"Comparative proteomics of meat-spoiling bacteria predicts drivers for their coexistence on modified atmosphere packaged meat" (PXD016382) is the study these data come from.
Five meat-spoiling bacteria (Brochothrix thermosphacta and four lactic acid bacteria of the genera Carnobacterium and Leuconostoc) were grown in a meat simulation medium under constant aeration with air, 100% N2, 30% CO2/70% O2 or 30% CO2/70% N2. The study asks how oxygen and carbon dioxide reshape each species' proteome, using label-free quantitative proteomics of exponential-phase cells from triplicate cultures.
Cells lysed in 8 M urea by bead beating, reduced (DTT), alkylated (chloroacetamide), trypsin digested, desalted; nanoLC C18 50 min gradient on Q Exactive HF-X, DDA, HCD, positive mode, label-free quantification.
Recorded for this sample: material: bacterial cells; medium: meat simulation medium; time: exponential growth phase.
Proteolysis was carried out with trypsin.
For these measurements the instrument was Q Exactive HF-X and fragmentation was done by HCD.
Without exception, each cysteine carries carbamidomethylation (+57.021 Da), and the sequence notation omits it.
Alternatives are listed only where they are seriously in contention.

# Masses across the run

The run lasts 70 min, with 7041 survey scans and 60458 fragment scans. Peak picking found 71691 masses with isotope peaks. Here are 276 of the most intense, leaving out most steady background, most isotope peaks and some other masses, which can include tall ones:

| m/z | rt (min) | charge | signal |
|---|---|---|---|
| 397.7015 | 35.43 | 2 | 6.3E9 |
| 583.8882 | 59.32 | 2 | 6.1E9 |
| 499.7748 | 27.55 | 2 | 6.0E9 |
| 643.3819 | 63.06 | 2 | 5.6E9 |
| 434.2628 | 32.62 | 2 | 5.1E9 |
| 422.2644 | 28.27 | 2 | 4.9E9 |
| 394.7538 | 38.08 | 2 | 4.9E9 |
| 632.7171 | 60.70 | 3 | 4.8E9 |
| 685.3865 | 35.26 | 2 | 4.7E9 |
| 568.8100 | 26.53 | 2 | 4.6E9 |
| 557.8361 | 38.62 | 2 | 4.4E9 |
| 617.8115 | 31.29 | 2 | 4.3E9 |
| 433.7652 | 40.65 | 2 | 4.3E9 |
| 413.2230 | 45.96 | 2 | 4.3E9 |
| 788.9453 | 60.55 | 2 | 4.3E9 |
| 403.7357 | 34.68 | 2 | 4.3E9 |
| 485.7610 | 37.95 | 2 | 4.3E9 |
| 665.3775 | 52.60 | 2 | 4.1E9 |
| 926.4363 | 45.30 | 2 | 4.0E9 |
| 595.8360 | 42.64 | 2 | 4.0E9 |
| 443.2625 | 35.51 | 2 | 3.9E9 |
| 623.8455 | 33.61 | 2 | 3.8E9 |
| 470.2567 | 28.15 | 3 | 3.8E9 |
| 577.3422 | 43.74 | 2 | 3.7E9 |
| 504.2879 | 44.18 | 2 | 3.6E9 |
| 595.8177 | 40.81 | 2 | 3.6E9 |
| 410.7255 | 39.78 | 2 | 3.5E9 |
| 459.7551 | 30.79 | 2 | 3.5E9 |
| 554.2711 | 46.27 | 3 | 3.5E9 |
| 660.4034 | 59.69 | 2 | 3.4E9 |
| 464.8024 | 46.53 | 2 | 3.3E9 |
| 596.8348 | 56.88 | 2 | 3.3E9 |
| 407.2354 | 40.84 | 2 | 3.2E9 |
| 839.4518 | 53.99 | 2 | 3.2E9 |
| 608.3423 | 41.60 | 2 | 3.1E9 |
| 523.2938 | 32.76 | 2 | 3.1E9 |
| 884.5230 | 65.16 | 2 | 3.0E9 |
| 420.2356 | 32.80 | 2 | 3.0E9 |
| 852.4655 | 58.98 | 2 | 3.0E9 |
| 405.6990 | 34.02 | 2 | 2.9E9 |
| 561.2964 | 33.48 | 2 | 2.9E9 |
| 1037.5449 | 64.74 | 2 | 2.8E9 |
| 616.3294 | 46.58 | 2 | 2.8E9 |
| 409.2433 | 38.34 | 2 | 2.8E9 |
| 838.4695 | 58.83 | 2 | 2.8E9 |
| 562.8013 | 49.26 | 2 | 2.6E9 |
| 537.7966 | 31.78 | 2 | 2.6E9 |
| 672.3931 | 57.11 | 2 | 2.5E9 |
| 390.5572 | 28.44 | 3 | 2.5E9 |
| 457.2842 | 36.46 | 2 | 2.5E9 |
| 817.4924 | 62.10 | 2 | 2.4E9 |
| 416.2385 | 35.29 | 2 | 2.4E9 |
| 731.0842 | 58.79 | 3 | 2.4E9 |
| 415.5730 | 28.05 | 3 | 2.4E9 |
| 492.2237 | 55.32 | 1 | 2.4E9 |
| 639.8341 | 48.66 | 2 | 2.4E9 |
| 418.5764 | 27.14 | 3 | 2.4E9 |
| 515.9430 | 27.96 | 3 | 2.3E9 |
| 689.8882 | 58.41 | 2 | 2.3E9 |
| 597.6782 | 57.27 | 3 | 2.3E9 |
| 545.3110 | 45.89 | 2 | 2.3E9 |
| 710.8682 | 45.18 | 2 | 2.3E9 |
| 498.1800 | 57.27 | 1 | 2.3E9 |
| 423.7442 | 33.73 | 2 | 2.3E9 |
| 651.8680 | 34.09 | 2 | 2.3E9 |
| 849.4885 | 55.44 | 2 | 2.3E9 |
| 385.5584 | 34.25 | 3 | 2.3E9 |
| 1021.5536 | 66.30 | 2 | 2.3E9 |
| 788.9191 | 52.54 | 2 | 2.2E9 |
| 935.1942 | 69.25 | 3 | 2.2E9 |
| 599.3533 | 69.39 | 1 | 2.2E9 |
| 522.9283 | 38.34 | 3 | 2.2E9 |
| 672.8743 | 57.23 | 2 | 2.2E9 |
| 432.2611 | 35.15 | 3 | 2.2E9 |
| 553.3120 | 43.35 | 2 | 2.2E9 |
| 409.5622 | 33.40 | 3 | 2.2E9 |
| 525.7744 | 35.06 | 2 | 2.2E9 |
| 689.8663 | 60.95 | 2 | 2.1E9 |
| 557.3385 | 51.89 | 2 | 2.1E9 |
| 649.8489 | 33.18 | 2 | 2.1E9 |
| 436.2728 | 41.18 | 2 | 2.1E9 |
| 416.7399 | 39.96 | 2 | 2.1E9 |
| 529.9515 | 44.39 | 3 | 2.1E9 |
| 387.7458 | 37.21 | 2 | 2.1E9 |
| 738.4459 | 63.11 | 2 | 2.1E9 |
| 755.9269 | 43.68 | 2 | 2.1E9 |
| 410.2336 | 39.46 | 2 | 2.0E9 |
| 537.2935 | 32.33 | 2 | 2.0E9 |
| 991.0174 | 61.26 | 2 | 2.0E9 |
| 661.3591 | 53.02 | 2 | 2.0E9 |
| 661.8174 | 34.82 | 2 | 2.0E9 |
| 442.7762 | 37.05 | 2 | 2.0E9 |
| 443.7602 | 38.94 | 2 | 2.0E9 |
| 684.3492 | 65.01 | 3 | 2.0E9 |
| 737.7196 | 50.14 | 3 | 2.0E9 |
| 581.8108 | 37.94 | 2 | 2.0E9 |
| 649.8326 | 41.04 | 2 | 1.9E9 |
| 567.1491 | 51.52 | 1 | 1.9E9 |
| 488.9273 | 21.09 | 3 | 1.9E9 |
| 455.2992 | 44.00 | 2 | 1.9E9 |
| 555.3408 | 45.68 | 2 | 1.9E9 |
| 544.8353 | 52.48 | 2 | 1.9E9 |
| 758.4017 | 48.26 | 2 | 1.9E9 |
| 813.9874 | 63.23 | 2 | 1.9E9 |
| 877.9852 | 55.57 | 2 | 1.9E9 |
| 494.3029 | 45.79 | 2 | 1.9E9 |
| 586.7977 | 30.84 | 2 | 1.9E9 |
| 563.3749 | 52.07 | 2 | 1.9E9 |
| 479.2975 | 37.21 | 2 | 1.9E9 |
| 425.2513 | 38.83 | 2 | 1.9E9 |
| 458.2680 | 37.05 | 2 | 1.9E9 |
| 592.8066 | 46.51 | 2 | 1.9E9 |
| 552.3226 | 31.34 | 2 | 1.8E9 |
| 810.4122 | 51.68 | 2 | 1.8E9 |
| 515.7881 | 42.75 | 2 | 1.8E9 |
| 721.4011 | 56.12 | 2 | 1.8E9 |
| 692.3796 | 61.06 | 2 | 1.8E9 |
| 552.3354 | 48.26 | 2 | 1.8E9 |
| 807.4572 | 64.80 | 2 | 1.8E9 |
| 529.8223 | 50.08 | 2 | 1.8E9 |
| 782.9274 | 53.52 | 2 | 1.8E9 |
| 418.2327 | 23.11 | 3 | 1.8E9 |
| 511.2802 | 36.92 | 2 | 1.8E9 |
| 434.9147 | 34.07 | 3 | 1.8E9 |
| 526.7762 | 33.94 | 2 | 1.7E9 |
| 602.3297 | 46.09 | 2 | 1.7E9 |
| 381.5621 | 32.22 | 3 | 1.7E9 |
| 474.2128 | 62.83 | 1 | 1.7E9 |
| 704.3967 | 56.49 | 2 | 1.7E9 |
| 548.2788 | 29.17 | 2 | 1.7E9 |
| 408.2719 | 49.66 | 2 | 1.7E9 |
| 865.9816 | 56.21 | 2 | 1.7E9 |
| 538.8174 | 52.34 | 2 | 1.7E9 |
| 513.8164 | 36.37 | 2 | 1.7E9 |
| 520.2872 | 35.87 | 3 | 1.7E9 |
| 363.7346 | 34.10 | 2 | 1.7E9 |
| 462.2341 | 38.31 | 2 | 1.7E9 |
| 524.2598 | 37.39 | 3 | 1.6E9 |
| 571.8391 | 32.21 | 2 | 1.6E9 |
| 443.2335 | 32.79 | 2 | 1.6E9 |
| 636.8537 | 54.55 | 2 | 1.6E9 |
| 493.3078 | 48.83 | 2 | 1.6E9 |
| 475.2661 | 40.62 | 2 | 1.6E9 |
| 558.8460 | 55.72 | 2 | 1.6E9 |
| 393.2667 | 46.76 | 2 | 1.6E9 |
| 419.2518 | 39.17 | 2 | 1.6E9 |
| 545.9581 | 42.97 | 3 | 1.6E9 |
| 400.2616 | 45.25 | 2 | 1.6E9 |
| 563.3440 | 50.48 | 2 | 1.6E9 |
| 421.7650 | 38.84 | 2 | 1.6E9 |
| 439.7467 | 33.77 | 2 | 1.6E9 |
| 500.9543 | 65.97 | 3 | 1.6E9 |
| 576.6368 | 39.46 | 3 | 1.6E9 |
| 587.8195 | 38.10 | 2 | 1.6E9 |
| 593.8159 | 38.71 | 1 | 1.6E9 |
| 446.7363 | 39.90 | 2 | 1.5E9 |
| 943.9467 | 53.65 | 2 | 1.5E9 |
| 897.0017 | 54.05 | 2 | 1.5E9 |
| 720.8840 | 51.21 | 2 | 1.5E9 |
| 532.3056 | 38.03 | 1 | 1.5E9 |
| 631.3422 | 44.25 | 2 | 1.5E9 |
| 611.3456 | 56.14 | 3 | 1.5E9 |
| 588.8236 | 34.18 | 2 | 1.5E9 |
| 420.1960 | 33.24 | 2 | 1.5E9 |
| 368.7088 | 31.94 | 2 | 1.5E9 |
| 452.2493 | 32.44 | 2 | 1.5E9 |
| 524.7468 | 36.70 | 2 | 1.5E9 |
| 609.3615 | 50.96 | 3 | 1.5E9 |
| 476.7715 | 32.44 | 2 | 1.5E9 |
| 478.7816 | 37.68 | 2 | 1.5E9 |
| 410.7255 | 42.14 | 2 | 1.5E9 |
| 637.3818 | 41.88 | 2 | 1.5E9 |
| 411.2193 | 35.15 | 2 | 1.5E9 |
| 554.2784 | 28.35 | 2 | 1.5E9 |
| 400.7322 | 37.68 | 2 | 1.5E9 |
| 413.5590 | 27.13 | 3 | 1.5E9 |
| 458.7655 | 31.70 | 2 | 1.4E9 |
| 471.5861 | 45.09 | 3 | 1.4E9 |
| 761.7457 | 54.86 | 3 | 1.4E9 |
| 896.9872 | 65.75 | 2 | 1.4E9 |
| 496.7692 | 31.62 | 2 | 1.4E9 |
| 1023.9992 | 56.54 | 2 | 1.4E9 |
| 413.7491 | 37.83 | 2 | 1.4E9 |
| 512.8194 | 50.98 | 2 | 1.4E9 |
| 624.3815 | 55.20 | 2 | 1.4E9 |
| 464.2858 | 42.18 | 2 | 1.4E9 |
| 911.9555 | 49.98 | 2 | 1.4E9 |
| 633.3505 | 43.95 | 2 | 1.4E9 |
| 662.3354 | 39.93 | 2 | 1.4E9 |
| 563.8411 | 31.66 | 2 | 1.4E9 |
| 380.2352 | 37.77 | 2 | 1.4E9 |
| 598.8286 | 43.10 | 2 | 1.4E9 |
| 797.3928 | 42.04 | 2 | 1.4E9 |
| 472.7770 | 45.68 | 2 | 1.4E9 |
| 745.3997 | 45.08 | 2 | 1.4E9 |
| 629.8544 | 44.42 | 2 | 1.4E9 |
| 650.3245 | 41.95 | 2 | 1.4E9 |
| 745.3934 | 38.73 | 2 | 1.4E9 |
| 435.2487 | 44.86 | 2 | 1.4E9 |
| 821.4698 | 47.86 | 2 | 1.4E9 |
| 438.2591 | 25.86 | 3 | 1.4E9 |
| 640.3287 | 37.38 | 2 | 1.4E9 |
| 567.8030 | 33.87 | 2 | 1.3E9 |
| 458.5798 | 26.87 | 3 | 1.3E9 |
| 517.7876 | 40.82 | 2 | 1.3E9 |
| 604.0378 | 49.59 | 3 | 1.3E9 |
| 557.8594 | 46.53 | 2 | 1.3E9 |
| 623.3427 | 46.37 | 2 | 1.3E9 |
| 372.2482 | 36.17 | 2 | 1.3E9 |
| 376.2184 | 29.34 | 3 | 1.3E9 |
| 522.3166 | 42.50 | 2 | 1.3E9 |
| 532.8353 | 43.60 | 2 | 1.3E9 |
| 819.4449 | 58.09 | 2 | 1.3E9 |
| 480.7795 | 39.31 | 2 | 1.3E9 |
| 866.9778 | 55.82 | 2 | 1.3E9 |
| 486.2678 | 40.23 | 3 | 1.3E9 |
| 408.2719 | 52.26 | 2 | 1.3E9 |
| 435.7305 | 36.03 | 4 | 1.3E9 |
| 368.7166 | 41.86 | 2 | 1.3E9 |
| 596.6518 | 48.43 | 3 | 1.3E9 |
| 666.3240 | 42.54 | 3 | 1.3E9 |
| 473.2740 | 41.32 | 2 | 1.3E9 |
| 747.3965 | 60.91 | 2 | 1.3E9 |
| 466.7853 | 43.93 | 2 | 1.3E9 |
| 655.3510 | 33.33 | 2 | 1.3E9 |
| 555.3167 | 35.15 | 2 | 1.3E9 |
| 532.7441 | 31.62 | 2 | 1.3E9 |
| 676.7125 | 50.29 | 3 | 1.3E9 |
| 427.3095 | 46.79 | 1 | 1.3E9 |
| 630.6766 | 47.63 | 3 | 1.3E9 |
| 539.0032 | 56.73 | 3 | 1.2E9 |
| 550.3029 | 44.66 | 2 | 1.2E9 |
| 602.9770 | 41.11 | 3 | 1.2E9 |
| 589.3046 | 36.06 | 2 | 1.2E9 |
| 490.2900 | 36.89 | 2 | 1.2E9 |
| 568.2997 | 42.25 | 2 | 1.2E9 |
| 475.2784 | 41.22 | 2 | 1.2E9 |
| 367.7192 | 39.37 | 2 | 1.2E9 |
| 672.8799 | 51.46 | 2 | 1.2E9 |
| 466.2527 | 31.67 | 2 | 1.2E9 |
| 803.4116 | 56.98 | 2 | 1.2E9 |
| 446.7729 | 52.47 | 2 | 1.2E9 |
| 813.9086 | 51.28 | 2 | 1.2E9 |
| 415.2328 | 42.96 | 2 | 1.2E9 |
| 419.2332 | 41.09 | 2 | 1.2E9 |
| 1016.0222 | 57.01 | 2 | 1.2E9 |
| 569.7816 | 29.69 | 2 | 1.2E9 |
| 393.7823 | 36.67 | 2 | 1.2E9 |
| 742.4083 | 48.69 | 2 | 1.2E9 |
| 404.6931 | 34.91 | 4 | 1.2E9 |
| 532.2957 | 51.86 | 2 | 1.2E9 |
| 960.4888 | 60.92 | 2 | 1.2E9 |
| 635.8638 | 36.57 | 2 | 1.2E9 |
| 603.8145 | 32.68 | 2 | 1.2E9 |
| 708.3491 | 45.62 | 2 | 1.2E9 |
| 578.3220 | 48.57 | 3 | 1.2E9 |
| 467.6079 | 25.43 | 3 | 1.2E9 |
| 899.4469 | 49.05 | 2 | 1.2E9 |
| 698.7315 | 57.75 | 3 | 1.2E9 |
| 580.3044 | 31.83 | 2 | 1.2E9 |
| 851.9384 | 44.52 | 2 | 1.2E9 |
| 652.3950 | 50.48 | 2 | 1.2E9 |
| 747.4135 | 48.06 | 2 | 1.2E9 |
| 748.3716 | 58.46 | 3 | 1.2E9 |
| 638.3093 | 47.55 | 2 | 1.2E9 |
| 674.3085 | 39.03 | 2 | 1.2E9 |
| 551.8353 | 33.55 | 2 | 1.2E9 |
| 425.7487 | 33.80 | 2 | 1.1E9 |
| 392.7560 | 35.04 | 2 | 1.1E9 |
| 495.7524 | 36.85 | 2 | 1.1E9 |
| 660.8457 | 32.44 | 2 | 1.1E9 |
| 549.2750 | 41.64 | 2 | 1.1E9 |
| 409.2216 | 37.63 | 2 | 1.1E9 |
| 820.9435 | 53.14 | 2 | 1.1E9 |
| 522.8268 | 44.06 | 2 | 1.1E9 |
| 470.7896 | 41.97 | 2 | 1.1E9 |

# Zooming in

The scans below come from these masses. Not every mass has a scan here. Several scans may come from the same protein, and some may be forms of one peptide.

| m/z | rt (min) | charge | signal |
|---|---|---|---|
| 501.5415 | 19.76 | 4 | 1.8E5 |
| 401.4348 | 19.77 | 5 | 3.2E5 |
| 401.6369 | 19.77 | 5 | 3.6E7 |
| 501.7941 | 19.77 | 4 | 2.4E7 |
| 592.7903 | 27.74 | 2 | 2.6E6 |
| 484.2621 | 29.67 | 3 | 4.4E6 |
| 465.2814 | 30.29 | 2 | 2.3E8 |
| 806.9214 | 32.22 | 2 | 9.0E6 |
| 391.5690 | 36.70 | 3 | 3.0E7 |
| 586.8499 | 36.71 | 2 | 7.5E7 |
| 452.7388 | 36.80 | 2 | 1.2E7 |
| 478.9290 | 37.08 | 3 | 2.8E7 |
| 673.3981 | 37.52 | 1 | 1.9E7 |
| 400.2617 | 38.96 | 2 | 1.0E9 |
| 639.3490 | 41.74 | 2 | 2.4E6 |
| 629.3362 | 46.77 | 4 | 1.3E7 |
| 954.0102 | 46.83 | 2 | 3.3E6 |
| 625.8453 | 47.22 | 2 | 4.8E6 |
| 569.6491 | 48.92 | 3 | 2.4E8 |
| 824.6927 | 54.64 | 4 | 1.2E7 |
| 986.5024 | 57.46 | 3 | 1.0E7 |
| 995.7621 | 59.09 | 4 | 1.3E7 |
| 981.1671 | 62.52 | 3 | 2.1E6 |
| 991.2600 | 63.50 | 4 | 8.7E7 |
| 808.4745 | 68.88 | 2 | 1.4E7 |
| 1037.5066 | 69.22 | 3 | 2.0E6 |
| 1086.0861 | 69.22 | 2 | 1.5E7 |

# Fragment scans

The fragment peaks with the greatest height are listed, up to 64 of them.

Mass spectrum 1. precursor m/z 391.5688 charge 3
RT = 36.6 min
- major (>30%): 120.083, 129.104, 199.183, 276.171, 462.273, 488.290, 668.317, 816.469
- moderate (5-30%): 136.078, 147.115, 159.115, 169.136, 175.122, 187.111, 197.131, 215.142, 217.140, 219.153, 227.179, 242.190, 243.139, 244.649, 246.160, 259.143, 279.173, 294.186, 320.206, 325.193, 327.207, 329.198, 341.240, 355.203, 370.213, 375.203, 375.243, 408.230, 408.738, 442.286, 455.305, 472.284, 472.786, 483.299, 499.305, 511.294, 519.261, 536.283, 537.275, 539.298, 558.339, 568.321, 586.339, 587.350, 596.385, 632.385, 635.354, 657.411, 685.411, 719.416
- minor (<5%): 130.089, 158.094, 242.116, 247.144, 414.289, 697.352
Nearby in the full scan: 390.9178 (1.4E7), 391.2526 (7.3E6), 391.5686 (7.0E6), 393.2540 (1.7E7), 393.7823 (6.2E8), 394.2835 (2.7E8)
Fragment annotation: 488.290 is y4; 375.203 is y3; 246.160 is y2; 175.122 is y1; 586.339 is b6; 329.198 is b3; 499.305 is b5; 657.411 is a7; 685.411 is b7; 294.186 is y5^2; 442.286 is b4; 244.649 is y4^2; 158.094 is y1-NH3; 414.289 is a4
Ranked matches: {"RTAIGSVIEAR": 0.99}
Protein: Translation initiation factor IF-2 (infB, A0A1D2K5S3)
Probably mixed in: LIKPSGISVTR (3+, m/z 390.92): 227.179 is b2; 276.171 is y2; 375.243 is y3; 462.273 is y4; 596.385 is b6; 632.385 is y6; 719.416 is y7; 816.469 is y8

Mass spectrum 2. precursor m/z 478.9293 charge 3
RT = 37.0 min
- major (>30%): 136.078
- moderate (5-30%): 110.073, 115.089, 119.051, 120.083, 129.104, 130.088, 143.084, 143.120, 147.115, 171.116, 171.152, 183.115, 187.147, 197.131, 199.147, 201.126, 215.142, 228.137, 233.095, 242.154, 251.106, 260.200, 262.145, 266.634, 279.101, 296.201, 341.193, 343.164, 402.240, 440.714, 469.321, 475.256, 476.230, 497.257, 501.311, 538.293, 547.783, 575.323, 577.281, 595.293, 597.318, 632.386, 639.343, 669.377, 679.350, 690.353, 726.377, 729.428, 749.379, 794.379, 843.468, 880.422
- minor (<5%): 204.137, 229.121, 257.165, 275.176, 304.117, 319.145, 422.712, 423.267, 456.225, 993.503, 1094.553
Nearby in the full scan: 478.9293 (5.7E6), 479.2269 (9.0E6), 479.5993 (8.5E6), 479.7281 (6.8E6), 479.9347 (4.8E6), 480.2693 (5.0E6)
Fragment annotation: 129.104 is y1-H2O; 547.783 is y10^2; 880.422 is y8; 147.115 is y1; 115.089 is a2; 143.084 is b2; 130.088 is y1-NH3; 749.379 is y7; 597.318 is y11^2; 242.154 is b3; 440.714 is y8^2; 110.073 is H immonium; 341.193 is y3; 497.257 is y9^2; 1094.553 is y10; 204.137 is y2; 993.503 is y9; 456.225 is y4
Ranked matches: {"AAVVTIMGHVDHGK": 0.99}
Protein: Translation initiation factor IF-2 (infB, A0A1D2K5S3)
Probably mixed in: EVHQTLSTDYIK (3+, m/z 478.59): 229.121 is b2; 260.200 is y2; 423.267 is y3; 538.293 is y4; 595.293 is b5; 639.343 is y5; 726.377 is y6

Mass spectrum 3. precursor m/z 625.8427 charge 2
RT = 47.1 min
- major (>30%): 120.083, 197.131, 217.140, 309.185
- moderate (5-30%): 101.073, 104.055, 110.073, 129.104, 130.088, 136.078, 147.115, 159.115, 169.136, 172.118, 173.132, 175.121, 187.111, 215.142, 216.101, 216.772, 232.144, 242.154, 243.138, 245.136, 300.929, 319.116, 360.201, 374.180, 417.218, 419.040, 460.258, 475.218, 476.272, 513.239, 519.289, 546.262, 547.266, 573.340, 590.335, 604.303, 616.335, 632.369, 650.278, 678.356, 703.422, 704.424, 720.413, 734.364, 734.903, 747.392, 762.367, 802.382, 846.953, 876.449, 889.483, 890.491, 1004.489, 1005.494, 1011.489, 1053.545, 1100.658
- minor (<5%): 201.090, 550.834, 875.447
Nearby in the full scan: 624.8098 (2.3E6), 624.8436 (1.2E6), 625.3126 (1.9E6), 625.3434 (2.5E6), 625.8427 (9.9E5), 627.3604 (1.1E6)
Fragment annotation: 120.083 is F immonium; 616.335 is prec-H2O^2; 720.413 is y6; 175.121 is y1; 460.258 is y4; 573.340 is y5; 513.239 is b5-NH3; 216.101 is b2; 101.073 is a1
Ranked matches: {"QSTNVFIGIDR picked at isotope +1": 0.85}
Protein: 1-deoxy-D-xylulose-5-phosphate synthase (dxs, A0A2X0QWQ0)

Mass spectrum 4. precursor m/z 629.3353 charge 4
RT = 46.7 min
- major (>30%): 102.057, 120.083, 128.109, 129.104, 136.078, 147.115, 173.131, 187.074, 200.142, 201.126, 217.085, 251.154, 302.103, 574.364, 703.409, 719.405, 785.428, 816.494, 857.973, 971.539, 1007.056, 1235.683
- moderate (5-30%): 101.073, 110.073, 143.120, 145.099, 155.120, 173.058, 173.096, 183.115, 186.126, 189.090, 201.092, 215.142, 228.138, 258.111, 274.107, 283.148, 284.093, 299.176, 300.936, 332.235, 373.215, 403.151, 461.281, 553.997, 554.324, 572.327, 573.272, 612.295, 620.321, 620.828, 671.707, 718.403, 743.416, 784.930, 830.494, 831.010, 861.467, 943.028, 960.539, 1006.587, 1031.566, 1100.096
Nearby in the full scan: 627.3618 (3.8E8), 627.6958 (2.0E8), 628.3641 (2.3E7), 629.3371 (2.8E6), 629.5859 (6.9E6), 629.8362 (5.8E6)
Fragment annotation: 173.131 is a2; 971.539 is y18^2; 201.126 is b2; 302.103 is internal-DGE; 1007.056 is y19^2; 136.078 is Y immonium; 816.494 is y7; 703.409 is y6; 129.104 is y1-H2O; 857.973 is y15^2; 1235.683 is y11; 574.364 is y5; 102.057 is E immonium; 147.115 is y1; 228.138 is internal-GGI; 332.235 is y3; 943.028 is y17^2; 274.107 is internal-TDG; 743.416 is y13^2; 299.176 is internal-AGGI; 110.073 is H immonium; 101.073 is Q immonium; 183.115 is b2-H2O; 671.707 is y19^3; 403.151 is internal-TDGE; 1100.096 is y21^2; 284.093 is internal-DGE-H2O; 258.111 is internal-GEA; 461.281 is y4
Ranked matches: {"VTDGEAGGITQHIGAYQLELEGKK": 0.99}
Protein: Translation initiation factor IF-2 (infB, A0A1D2K5S3)

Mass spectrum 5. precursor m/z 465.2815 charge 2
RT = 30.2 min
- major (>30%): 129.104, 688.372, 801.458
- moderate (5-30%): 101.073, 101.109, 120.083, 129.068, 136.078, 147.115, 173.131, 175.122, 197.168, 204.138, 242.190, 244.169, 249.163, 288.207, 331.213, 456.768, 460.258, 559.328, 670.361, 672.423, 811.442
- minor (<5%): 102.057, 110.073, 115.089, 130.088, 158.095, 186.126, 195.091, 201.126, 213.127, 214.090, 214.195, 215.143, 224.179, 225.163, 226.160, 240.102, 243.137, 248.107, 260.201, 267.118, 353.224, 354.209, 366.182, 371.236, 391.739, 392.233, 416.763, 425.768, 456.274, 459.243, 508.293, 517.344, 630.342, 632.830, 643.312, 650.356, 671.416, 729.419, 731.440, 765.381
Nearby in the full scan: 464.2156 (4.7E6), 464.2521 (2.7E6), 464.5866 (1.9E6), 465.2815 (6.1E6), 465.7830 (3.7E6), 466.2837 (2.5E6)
Fragment annotation: 688.372 is y6; 801.458 is y7; 456.768 is prec-NH3^2; 559.328 is y5; 460.258 is y4; 175.122 is y1; 331.213 is y3; 670.361 is y6-H2O; 242.190 is b2; 101.109 is a1; 102.057 is E immonium; 225.163 is b2-NH3; 224.179 is b2-H2O; 214.195 is a2; 243.137 is internal-IE; 215.143 is internal-IE-CO; 158.095 is y1-NH3; 353.224 is b3-H2O; 354.209 is b3-NH3; 456.274 is prec-H2O^2; 371.236 is b3
Ranked matches: {"KIEVEGVR": 0.99}
Protein: Translation initiation factor IF-2 (infB, A0A1D2K5S3)

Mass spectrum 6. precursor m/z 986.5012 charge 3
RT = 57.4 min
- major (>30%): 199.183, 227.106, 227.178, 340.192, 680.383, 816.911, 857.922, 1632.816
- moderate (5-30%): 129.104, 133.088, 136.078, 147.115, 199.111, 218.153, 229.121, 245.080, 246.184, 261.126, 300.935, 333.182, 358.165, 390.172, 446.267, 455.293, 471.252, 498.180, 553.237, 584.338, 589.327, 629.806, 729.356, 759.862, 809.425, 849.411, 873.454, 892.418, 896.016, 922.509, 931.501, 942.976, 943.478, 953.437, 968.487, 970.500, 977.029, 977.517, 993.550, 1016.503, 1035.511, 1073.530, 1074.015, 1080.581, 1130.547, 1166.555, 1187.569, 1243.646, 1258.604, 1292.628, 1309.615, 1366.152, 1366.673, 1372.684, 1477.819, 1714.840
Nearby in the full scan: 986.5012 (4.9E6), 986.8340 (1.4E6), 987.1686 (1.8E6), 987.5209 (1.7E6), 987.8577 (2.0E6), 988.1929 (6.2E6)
Fragment annotation: 857.922 is y15^2; 199.183 is a2; 227.178 is b2; 1243.646 is b11; 358.165 is internal-IDE; 471.252 is internal-IIDE; 584.338 is b5; 1714.840 is y15; 147.115 is y1; 1130.547 is b10; 943.478 is y17^2 isotope; 1035.511 is y9; 942.976 is y17^2; 129.104 is y1-H2O; 246.184 is y2; 759.862 is y13^2; 1016.503 is y18^2; 1309.615 is y23^2; 455.293 is b4; 589.327 is y5; 1074.015 is y19^2; 1073.530 is b9; 1187.569 is y21^2; 1166.555 is y10; 849.411 is y15-NH3^2; 1366.152 is y24^2
Ranked matches: {"LIIDELNN(+0.98)M(+15.99)GIPVTNHMSMLDDEVVK": 0.85, "LIIDELN(+0.98)NM(+15.99)GIPVTNHMSMLDDEVVK": 0.15}
Localization is not certain.
Protein: Translation initiation factor IF-2 (infB, A0A1D2K5S3)

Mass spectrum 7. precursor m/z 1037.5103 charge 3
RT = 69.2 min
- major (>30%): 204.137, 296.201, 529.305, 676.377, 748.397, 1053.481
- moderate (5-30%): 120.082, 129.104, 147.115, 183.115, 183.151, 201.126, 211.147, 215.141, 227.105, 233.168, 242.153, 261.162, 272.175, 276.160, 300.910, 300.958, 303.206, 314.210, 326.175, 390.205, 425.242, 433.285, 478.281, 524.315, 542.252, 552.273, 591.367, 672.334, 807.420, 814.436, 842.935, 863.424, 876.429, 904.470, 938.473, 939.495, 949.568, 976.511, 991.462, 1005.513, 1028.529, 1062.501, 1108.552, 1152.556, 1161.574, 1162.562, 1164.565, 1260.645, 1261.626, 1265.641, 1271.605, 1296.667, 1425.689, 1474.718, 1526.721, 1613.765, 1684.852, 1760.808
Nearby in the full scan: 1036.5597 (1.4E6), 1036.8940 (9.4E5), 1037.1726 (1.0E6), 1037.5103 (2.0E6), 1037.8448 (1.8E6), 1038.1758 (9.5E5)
Fragment annotation: 748.397 is y6; 1265.641 is y11; 326.175 is y5^2; 863.424 is y7; 147.115 is y1; 120.082 is F immonium; 976.511 is y8; 1164.565 is y10; 552.273 is y4; 591.367 is b5; 478.281 is b4; 276.160 is y2; 1296.667 is b11; 129.104 is y1-H2O
Ranked matches: {"LHNIIYNAIDEIESAM(+15.99)TGMLDPVFEEK picked at isotope +2": 0.55, "LHNIIYN(+0.98)AIDEIESAM(+15.99)TGMLDPVFEEK picked at isotope +1": 0.30}
A deamidated peptide is hard to tell from a heavier isotope of the unmodified one.
Protein: Translation initiation factor IF-2 (infB, A0A1D2K5S3)

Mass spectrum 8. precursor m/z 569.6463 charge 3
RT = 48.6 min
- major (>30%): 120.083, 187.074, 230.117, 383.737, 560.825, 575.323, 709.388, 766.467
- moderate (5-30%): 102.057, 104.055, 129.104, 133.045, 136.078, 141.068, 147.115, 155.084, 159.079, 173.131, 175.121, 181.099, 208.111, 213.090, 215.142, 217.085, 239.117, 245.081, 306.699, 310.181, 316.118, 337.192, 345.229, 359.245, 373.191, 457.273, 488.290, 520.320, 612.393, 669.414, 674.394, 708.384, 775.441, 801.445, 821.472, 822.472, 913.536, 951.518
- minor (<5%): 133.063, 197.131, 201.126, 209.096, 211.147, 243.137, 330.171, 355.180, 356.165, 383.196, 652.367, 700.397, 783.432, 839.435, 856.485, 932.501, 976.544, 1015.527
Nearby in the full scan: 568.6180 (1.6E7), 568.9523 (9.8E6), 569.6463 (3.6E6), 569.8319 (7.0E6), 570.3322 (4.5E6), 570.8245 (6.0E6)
Fragment annotation: 575.323 is y5; 775.441 is y7; 102.057 is E immonium; 674.394 is y6; 104.055 is M immonium; 175.121 is y1; 801.445 is b7; 488.290 is y4; 359.245 is y3; 783.432 is b7-H2O; 700.397 is b6; 1015.527 is b9-H2O
Ranked matches: {"KITIDETMTVSELAR": 0.90}
Protein: Translation initiation factor IF-2 (infB, A0A1D2K5S3)
Probably mixed in: QPFPGPGLGIR (2+, m/z 569.83): 345.229 is y3; 373.191 is b3; 612.393 is y6; 669.414 is y7; 766.467 is y8; 913.536 is y9

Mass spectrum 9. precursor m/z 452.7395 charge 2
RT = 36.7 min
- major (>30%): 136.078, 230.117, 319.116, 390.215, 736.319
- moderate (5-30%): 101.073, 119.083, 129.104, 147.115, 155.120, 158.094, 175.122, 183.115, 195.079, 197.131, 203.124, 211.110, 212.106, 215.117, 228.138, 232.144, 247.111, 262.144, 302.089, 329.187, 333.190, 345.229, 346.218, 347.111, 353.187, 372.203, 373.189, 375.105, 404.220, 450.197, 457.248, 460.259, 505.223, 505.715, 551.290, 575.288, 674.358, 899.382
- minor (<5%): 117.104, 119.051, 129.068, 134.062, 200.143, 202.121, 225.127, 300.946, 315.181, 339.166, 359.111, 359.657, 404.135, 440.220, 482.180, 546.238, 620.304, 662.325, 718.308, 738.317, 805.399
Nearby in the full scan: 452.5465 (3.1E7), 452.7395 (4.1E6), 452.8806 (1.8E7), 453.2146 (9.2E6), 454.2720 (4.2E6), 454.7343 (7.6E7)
Fragment annotation: 232.144 is y2; 203.124 is a2; 674.358 is y6; 575.288 is y5; 175.122 is y1; 345.229 is y3; 460.259 is y4; 158.094 is y1-NH3; 215.117 is y2-NH3; 805.399 is y7
Ranked matches: {"VMVN(+0.98)DLGR": 0.90}
Protein: Translation initiation factor IF-2 (infB, A0A1D2K5S3)

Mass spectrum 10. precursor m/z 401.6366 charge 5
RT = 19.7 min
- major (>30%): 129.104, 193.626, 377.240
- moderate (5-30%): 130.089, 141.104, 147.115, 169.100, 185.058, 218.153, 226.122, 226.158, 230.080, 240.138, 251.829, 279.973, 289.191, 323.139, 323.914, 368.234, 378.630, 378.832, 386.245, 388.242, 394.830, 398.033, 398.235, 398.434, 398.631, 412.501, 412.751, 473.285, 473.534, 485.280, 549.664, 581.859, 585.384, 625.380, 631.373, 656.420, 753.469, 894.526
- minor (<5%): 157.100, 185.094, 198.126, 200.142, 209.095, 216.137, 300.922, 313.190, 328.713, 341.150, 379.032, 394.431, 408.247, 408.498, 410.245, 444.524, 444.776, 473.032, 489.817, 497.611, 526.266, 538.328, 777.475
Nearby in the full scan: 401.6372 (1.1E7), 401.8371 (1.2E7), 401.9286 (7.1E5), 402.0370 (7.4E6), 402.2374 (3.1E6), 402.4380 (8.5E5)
Fragment annotation: 129.104 is y1-H2O; 377.240 is y8^2; 193.626 is y4^2; 386.245 is y4; 251.829 is y8^3; 398.434 is prec-NH3^5 isotope; 398.235 is prec-NH3^5; 378.832 is y19^5 isotope; 398.033 is prec-H2O^5; 240.138 is internal-PAA; 289.191 is y3; 581.859 is y12^2; 147.115 is y1; 378.630 is y19^5; 388.242 is y12^3; 656.420 is y7; 368.234 is y4-H2O; 753.469 is y8; 218.153 is y2; 230.080 is b2; 549.664 is y17^3; 585.384 is y6; 485.280 is internal-PATSK; 130.089 is y1-NH3; 497.611 is b15^3; 379.032 is y19^5 2nd isotope; 341.150 is b3-NH3; 200.142 is y2-H2O; 489.817 is y10^2; 313.190 is internal-SKP; 410.245 is internal-KPSP; 526.266 is b5; 328.713 is y7^2
Ranked matches: {"N(+0.98)NKPATSKPSPKPAAKPAAK": 0.65, "NN(+0.98)KPATSKPSPKPAAKPAAK": 0.30}
Localization is not certain.
Protein: Translation initiation factor IF-2 (infB, A0A1D2K5S3)

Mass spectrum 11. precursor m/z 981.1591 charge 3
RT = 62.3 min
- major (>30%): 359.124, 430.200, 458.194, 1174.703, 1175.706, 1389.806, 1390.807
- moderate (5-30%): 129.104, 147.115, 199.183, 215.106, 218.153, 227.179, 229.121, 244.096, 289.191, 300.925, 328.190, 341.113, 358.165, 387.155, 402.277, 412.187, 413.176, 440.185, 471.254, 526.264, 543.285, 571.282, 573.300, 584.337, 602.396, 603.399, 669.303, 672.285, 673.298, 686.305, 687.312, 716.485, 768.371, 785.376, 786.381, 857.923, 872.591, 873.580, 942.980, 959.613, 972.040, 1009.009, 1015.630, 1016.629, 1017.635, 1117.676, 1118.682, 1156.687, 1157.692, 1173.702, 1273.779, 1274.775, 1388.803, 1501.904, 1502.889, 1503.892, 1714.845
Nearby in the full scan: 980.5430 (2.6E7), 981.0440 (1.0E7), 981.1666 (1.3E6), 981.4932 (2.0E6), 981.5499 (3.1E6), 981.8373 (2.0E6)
Fragment annotation: 199.183 is a2; 227.179 is b2; 857.923 is y15^2; 147.115 is y1; 1714.845 is y15; 942.980 is y17^2; 129.104 is y1-H2O; 584.337 is b5
Ranked matches: {"LIIDELNN(+0.98)MGIPVTNHMSMLDDEVVK": 0.25, "LIIDELN(+0.98)NMGIPVTNHMSMLDDEVVK": 0.25, "LIIDELNNMGIPVTNHMSMLDDEVVK picked at isotope +1": 0.05}
Protein: Translation initiation factor IF-2 (infB, A0A1D2K5S3), if the peptide is right

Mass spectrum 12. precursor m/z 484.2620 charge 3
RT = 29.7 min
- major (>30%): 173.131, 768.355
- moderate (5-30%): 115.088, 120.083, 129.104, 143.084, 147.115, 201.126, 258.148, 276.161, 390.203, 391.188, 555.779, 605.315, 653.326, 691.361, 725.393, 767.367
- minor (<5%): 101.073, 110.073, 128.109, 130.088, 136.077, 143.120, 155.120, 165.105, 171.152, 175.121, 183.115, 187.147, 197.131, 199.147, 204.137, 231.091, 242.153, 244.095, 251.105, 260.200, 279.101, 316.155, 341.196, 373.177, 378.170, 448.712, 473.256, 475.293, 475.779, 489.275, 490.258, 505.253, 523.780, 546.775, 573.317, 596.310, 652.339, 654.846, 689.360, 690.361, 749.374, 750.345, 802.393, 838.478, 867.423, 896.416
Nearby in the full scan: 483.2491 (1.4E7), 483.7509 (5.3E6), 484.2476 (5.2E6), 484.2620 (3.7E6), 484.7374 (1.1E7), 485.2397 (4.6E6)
Relative to scan 2, this peptide measures about 16.00 Da heavier. Shared peaks include that scan's b2, b3, y1, y2, y3 and y7. Shifted by that mass, divided by the ion's charge: scan 2's y8 to 896.416, y8^2 to 448.712, y9^2 to 505.253, y10^2 to 555.779, y11^2 to 605.315.
Fragment annotation: 129.104 is y1-H2O; 555.779 is y10^2; 147.115 is y1; 605.315 is y11^2; 143.084 is b2; 115.088 is a2; 690.361 is y13^2; 130.088 is y1-NH3; 242.153 is b3; 749.374 is y7; 489.275 is b10-H2O^2; 505.253 is y9^2; 448.712 is y8^2; 341.196 is y3; 896.416 is y8; 204.137 is y2; 523.780 is y10-CH4SO^2; 110.073 is H immonium; 654.846 is y12^2; 573.317 is y11-CH4SO^2; 596.310 is y11-H2O^2; 473.256 is y9-CH4SO^2
Ranked matches: {"AAVVTIM(+15.99)GHVDHGK": 0.99}
Protein: Translation initiation factor IF-2 (infB, A0A1D2K5S3)
Probably mixed in: TVDYVNEK (2+, m/z 484.25): 201.126 is b2; 276.161 is y2; 316.155 is b3; 390.203 is y3; 652.339 is y5; 767.367 is y6

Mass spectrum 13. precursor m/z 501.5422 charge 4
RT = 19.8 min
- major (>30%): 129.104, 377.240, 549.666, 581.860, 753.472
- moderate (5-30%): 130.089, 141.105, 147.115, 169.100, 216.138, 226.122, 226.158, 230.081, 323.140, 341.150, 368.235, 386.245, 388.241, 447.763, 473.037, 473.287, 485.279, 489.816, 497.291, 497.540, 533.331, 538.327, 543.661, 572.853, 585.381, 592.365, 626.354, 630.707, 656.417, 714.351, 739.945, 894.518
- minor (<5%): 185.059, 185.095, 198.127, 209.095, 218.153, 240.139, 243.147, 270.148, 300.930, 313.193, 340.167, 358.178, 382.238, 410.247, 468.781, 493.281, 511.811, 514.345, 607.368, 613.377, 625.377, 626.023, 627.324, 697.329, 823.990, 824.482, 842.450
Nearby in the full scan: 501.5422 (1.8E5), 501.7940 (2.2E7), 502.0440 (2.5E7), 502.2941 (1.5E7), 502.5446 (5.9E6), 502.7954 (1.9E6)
Fragment annotation: 129.104 is y1-H2O; 377.240 is y8^2; 581.860 is y12^2; 549.666 is y17^3; 753.472 is y8; 497.540 is prec-NH3^4 isotope; 386.245 is y4; 226.158 is internal-KP; 497.291 is prec-NH3^4; 473.037 is y19^4; 473.287 is y19^4 isotope; 485.279 is internal-PATSK; 489.816 is y10^2; 388.241 is y12^3; 592.365 is y18^3; 572.853 is y12-H2O^2; 368.235 is y4-H2O; 656.417 is y7; 169.100 is internal-PA; 585.381 is y6; 216.138 is internal-SK; 147.115 is y1; 141.105 is internal-PA-CO; 533.331 is y11^2; 130.089 is y1-NH3; 739.945 is y15^2; 410.247 is internal-KPSP; 185.095 is internal-PS; 270.148 is internal-PAT; 243.147 is internal-NK; 198.127 is internal-SK-H2O; 240.139 is internal-PAA; 218.153 is y2; 313.193 is internal-SKP; 823.990 is y17^2; 340.167 is b3-NH3; 514.345 is y5
Ranked matches: {"NNKPATSKPSPKPAAKPAAK": 0.90}
Protein: Translation initiation factor IF-2 (infB, A0A1D2K5S3)

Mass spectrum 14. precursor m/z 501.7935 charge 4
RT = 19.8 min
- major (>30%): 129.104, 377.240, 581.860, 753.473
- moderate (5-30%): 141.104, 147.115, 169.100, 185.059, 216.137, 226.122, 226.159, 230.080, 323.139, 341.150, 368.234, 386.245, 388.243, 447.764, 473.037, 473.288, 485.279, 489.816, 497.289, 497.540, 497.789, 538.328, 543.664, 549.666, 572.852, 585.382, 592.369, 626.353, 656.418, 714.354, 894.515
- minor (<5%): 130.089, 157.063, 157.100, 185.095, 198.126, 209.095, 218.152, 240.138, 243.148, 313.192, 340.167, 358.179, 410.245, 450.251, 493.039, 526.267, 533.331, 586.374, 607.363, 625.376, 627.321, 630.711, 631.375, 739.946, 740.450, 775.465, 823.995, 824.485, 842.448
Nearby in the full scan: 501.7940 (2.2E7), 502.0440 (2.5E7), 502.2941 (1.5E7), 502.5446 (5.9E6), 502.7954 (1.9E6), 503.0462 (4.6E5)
Compared with scan 13, the neutral mass is about 1.01 Da heavier. The peaks in common include that scan's y10^2, y11^2, y12^2, y12^3, y15^2, y17^2, y17^3 and y18^3.
Fragment annotation: 129.104 is y1-H2O; 581.860 is y12^2; 753.473 is y8; 377.240 is y8^2; 549.666 is y17^3; 226.159 is internal-KP; 497.540 is prec-NH3^4; 386.245 is y4; 497.789 is prec-NH3^4 isotope; 388.243 is y12^3; 489.816 is y10^2; 485.279 is internal-PATSK; 230.080 is b2; 368.234 is y4-H2O; 216.137 is internal-SK; 626.353 is b12^2; 585.382 is y6; 147.115 is y1; 169.100 is internal-PA; 497.289 is prec-H2O^4; 656.418 is y7; 572.852 is y12-H2O^2; 141.104 is internal-PA-CO; 592.369 is y18^3; 341.150 is b3-NH3; 714.354 is b7; 627.321 is b6; 130.089 is y1-NH3; 410.245 is internal-KPSP; 533.331 is y11^2; 185.095 is internal-PS; 218.152 is y2; 240.138 is internal-PAA; 358.179 is b3; 775.465 is y16^2; 740.450 is y15^2 isotope; 823.995 is y17^2; 739.946 is y15^2; 198.126 is internal-SK-H2O; 450.251 is b13^3; 526.267 is b5; 313.192 is internal-SKP; 157.100 is internal-PS-CO; 842.448 is b8; 630.711 is y19^3; 340.167 is b3-H2O
Ranked matches: {"NN(+0.98)KPATSKPSPKPAAKPAAK": 0.50, "N(+0.98)NKPATSKPSPKPAAKPAAK": 0.45}
Localization is not certain.
Protein: Translation initiation factor IF-2 (infB, A0A1D2K5S3)

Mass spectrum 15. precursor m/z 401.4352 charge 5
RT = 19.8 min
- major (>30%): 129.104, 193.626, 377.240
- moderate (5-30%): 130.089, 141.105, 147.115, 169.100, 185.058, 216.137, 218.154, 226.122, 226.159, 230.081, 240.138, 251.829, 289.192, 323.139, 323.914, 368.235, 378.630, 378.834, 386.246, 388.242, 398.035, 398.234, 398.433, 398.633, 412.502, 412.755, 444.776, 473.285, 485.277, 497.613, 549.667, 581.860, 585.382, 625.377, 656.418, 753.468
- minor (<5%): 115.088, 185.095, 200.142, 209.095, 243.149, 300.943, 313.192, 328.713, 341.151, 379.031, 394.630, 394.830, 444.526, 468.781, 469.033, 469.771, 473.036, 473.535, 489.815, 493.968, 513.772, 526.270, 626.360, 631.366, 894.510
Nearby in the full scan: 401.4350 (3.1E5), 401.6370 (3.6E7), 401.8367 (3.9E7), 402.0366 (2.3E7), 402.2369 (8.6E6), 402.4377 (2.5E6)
Same neutral mass as scan 13, at another charge and at about the same time. The peaks in common include scan 13's y6, y7, y8, y8^2, y10^2, y12^2, y12^3 and y17^3.
Fragment annotation: 129.104 is y1-H2O; 377.240 is y8^2; 193.626 is y4^2; 386.246 is y4; 398.234 is prec-NH3^5 isotope; 251.829 is y8^3; 398.433 is prec-NH3^5 2nd isotope; 378.630 is y19^5; 581.860 is y12^2; 240.138 is internal-PAA; 398.035 is prec-NH3^5; 289.192 is y3; 753.468 is y8; 218.154 is y2; 656.418 is y7; 368.235 is y4-H2O; 378.834 is y19^5 isotope; 549.667 is y17^3; 147.115 is y1; 585.382 is y6; 388.242 is y12^3; 485.277 is internal-PATSK; 130.089 is y1-NH3; 398.633 is prec-NH3^5 3rd isotope; 379.031 is y19^5 2nd isotope; 489.815 is y10^2; 313.192 is internal-SKP; 200.142 is y2-H2O; 328.713 is y7^2
Ranked matches: {"NNKPATSKPSPKPAAKPAAK": 0.90}
Protein: Translation initiation factor IF-2 (infB, A0A1D2K5S3)

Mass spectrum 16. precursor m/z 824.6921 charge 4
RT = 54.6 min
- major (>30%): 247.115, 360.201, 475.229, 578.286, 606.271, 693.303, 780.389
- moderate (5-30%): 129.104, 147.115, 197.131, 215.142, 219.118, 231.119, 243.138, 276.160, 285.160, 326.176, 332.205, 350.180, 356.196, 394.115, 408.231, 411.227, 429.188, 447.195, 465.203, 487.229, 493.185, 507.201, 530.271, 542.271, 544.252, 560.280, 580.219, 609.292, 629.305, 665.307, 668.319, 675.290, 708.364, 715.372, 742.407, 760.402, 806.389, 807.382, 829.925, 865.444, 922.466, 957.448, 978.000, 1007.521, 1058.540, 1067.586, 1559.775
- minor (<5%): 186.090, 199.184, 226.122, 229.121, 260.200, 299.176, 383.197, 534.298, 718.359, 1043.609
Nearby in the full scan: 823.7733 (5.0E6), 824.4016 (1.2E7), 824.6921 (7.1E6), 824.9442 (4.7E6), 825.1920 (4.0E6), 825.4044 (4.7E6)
Fragment annotation: 780.389 is y14^2; 1559.775 is y14; 129.104 is y1-H2O; 1067.586 is b11; 829.925 is y15^2; 922.466 is y17^2; 276.160 is y2; 147.115 is y1; 708.364 is y6; 609.292 is y5; 1007.521 is y19^2; 865.444 is y16^2; 534.298 is b11^2
Ranked matches: {"VKTAGPSTPVEITGLNAVPQAGDHFVVFADEK picked at isotope +1": 0.90}
Protein: Translation initiation factor IF-2 (infB, A0A1D2K5S3)

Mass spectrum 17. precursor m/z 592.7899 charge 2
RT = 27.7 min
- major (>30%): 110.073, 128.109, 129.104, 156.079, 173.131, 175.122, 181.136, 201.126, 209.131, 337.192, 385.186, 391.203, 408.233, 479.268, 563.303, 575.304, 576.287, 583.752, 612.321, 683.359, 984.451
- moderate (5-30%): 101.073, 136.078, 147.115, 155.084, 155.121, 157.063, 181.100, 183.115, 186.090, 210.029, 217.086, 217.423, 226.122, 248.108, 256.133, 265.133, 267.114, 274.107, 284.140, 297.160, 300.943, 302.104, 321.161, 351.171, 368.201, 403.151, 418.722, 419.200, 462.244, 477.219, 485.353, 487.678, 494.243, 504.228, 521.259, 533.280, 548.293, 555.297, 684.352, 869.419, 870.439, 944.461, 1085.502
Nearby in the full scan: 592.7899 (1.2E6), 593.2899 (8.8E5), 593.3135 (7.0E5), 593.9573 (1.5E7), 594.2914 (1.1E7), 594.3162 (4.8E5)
Fragment annotation: 173.131 is a2; 984.451 is y10; 683.359 is y7; 612.321 is y6; 201.126 is b2; 156.079 is y1; 385.186 is y3; 110.073 is H immonium; 869.419 is y9; 267.114 is y2-NH3; 284.140 is y2; 555.297 is y5; 101.073 is Q immonium; 302.104 is internal-DGE; 183.115 is b2-H2O; 403.151 is internal-TDGE; 1085.502 is y11; 186.090 is internal-AGG; 274.107 is internal-TDG
Ranked matches: {"VTDGEAGGITQH": 0.99}
Protein: Translation initiation factor IF-2 (infB, A0A1D2K5S3)

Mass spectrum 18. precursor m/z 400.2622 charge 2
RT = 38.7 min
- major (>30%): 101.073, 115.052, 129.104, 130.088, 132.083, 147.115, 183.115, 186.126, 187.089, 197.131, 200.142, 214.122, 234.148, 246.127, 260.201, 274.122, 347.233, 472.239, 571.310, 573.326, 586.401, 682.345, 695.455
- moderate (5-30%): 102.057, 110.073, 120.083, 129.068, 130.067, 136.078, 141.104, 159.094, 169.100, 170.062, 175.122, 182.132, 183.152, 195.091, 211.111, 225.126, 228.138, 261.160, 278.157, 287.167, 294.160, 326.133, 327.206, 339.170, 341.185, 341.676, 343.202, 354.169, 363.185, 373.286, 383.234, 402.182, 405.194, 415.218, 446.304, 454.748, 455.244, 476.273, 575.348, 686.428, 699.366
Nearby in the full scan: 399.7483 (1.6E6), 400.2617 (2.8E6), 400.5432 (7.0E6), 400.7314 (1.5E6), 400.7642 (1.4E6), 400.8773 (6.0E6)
Fragment annotation: 186.126 is a2; 147.115 is y1; 129.104 is y1-H2O; 586.401 is y5; 214.122 is b2; 130.088 is y1-NH3; 260.201 is y2; 373.286 is y3
Ranked matches: {"NVNVIIK": 0.80, "NVVNLLK": 0.10}
The evidence is split between these peptides.
Protein: Translation initiation factor IF-2 (infB, A0A1D2K5S3), if the peptide is right

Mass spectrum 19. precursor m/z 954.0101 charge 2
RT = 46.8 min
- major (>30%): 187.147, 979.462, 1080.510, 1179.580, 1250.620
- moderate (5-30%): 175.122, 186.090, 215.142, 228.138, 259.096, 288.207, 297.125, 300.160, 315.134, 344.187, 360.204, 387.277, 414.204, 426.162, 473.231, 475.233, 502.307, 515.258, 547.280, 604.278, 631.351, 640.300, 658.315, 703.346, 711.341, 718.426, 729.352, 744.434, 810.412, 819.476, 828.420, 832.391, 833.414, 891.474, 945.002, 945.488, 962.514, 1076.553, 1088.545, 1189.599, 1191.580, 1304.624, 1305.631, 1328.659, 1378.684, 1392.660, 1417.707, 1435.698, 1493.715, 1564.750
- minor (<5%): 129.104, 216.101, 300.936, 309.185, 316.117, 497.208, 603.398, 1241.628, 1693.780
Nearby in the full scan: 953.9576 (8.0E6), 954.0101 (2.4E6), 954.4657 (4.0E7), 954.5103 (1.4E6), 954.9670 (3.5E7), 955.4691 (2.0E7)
Fragment annotation: 1088.545 is y10; 175.122 is y1; 1305.631 is y12 isotope; 945.488 is prec-NH3^2; 833.414 is y15^2; 1189.599 is y11; 1304.624 is y12; 945.002 is prec-H2O^2; 718.426 is b6; 819.476 is b7; 1417.707 is y13; 603.398 is b5
Ranked matches: {"KITFLDTPGHAAFTTMR": 0.90}
Protein: Translation initiation factor IF-2 (infB, A0A1D2K5S3)
Probably mixed in: TLEEGQAVTFEVEDGQR (2+, m/z 954.47): 215.142 is b2; 344.187 is b3; 360.204 is y3; 473.231 is b4; 475.233 is y4; 604.278 is y5; 658.315 is b6; 703.346 is y6; 729.352 is b7; 828.420 is b8; 832.391 is y7; 979.462 is y8; 1080.510 is y9; 1179.580 is y10; 1250.620 is y11; 1378.684 is y12; 1435.698 is y13; 1564.750 is y14

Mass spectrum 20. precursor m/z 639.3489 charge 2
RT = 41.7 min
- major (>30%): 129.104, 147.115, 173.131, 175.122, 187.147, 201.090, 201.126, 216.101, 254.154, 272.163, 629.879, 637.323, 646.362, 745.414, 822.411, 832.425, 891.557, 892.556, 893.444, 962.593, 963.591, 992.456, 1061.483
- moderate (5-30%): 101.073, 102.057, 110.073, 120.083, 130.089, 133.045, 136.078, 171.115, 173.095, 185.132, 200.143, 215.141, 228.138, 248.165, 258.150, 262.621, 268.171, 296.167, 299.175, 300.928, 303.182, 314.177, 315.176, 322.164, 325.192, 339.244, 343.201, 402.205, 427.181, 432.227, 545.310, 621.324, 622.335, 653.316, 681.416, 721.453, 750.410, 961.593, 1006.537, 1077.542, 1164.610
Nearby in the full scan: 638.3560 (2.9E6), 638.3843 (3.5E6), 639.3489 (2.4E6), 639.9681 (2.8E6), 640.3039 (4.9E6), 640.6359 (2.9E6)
Fragment annotation: 893.444 is y9; 822.411 is y8; 129.104 is y1-H2O; 272.163 is b3; 147.115 is y1; 254.154 is b3-H2O; 402.205 is y4; 136.078 is Y immonium; 171.115 is b2; 1164.610 is y12; 1006.537 is y10; 130.089 is y1-NH3; 343.201 is internal-GTIA
Ranked matches: {"IGTIAGTYVTD(-18.01)GK": 0.45, "IGTIAGTYVT(-18.01)DGK": 0.40}
Localization is not certain.
Protein: Translation initiation factor IF-2 (infB, A0A1D2K5S3)

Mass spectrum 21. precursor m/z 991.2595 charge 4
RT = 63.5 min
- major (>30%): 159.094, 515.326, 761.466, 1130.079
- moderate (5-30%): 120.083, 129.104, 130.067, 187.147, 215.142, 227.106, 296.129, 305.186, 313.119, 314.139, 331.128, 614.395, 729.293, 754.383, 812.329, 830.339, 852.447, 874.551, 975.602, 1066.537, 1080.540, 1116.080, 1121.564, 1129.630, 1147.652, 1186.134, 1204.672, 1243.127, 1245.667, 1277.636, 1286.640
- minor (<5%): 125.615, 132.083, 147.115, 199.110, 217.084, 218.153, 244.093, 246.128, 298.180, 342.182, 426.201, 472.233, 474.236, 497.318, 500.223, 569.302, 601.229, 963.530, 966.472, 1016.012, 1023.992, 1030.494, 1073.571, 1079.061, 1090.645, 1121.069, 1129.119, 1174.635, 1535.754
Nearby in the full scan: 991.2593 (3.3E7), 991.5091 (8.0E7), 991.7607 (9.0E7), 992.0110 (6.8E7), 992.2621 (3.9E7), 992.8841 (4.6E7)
Fragment annotation: 515.326 is y5; 1130.079 is b21^2; 761.466 is y7; 159.094 is W immonium; 1080.540 is b20^2; 614.395 is y6; 874.551 is y8; 1204.672 is y12; 305.186 is y3; 1129.630 is y11-H2O; 314.139 is internal-PES; 129.104 is y1-H2O; 975.602 is y9; 1147.652 is y11; 852.447 is y16^2; 227.106 is internal-PE; 187.147 is internal-LT-CO; 1277.636 is b24-H2O^2; 1243.127 is b23^2; 754.383 is b7; 1286.640 is b24^2; 296.129 is internal-PES-H2O; 1121.564 is b21-NH3^2; 331.128 is internal-GGDT; 215.142 is internal-LT; 120.083 is F immonium; 1023.992 is b19^2; 218.153 is y2; 500.223 is internal-PESW; 147.115 is y1; 298.180 is internal-PIS; 497.318 is y5-H2O; 199.110 is internal-PE-CO; 966.472 is b9; 1121.069 is b21-H2O^2; 426.201 is internal-PDNV; 569.302 is b5; 217.084 is internal-ES
Ranked matches: {"IDKPDANPDNVMQALTEHGLVPESWGGDTIFVPISAK": 0.90}
Protein: Translation initiation factor IF-2 (infB, A0A1D2K5S3)

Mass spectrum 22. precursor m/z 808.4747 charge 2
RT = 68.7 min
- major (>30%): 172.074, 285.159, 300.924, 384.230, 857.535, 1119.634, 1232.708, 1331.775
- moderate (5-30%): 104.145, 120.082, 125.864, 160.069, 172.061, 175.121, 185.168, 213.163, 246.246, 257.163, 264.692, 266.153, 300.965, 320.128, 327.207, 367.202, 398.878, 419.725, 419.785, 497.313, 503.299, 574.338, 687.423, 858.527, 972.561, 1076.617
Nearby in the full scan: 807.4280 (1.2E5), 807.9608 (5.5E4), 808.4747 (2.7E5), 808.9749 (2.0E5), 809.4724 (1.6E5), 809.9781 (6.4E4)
Fragment annotation: 285.159 is b3; 1119.634 is y10; 1331.775 is y12; 1232.708 is y11; 172.074 is b2; 384.230 is b4; 857.535 is y8; 972.561 is y9; 574.338 is y5; 503.299 is y4; 257.163 is a3; 120.082 is F immonium; 185.168 is internal-IV-CO; 320.128 is internal-FDG; 213.163 is internal-IV; 687.423 is y6; 175.121 is y1; 367.202 is b4-NH3; 497.313 is b5
Ranked matches: {"NGIVIFDGLLASLQR": 0.99}
Protein: Translation initiation factor IF-2 (infB, A0A1D2K5S3)

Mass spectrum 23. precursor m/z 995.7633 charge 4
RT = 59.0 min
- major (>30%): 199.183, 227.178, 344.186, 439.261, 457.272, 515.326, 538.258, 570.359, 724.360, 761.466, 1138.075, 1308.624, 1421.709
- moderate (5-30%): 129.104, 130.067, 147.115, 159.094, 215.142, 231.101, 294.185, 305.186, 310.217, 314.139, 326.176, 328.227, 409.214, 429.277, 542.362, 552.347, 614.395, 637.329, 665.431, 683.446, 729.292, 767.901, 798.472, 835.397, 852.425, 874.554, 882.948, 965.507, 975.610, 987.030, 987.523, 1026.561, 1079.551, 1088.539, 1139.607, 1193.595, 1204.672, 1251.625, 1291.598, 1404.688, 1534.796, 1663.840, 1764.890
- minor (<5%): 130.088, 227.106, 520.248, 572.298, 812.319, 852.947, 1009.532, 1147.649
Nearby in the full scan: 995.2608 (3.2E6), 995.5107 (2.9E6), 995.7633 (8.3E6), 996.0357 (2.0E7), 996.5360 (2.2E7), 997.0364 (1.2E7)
Fragment annotation: 1308.624 is b12-H2O; 515.326 is y5; 761.466 is y7; 1138.075 is b21^2; 159.094 is W immonium; 147.115 is y1; 987.523 is y19^2 isotope; 614.395 is y6; 305.186 is y3; 987.030 is y19^2; 129.104 is y1-H2O; 1204.672 is y12; 874.554 is y8; 1088.539 is b20^2; 975.610 is y9; 130.088 is y1-NH3; 1147.649 is y11
Ranked matches: {"IDKPDANPDNVM(+15.99)QALTEHGLVPESWGGDTIFVPISAK picked at isotope +2": 0.85}
Protein: Translation initiation factor IF-2 (infB, A0A1D2K5S3)

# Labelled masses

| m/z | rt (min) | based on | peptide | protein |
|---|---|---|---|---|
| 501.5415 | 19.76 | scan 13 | NNKPATSKPSPKPAAKPAAK | infB |
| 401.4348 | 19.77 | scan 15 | NNKPATSKPSPKPAAKPAAK | infB |
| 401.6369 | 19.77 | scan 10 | N(+0.98)NKPATSKPSPKPAAKPAAK (site uncertain) | infB |
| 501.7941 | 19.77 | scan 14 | NN(+0.98)KPATSKPSPKPAAKPAAK (site uncertain) | infB |
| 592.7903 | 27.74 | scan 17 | VTDGEAGGITQH | infB |
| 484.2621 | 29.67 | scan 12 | AAVVTIM(+15.99)GHVDHGK | infB |
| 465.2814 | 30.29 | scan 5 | KIEVEGVR | infB |
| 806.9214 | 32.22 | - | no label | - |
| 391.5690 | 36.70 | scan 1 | RTAIGSVIEAR | infB |
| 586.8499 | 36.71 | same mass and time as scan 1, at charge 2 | RTAIGSVIEAR | infB |
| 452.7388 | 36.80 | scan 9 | VMVN(+0.98)DLGR | infB |
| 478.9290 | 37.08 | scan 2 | AAVVTIMGHVDHGK | infB |
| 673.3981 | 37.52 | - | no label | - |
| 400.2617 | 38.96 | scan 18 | NVNVIIK (uncertain) | infB, if the peptide is right |
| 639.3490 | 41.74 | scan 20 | IGTIAGTYVTD(-18.01)GK (site uncertain) | infB |
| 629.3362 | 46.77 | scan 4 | VTDGEAGGITQHIGAYQLELEGKK | infB |
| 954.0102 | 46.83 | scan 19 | KITFLDTPGHAAFTTMR | infB |
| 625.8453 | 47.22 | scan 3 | QSTNVFIGIDR picked at isotope +1 | dxs |
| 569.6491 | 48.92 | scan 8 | KITIDETMTVSELAR | infB |
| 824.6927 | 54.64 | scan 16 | VKTAGPSTPVEITGLNAVPQAGDHFVVFADEK picked at isotope +1 | infB |
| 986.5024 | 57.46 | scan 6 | LIIDELNN(+0.98)M(+15.99)GIPVTNHMSMLDDEVVK (site uncertain) | infB |
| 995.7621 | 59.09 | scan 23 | IDKPDANPDNVM(+15.99)QALTEHGLVPESWGGDTIFVPISAK picked at isotope +2 | infB |
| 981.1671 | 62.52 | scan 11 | LIIDELNN(+0.98)MGIPVTNHMSMLDDEVVK (only a guess) | infB, if the peptide is right |
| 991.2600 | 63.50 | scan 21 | IDKPDANPDNVMQALTEHGLVPESWGGDTIFVPISAK | infB |
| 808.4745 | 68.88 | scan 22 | NGIVIFDGLLASLQR | infB |
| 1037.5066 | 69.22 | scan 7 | LHNIIYNAIDEIESAM(+15.99)TGMLDPVFEEK picked at isotope +2 (uncertain) | infB |
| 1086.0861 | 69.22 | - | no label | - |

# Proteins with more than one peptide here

- Scans 1, 2, 4, 5, 6, 7, 8, 9, 10, 12, 13, 14, 15, 16, 17, 19, 20, 21, 22 and 23: 15 peptides of Translation initiation factor IF-2 (infB, A0A1D2K5S3). These scans cover residues 19-44, 77-96, 193-207, 277-290, 302-341, 386-422, 449-459, 494-501, 503-534, 596-603, 653-679, 695-707 and 719-733 of its 777 residues. Scans 11 and 18 may belong here too.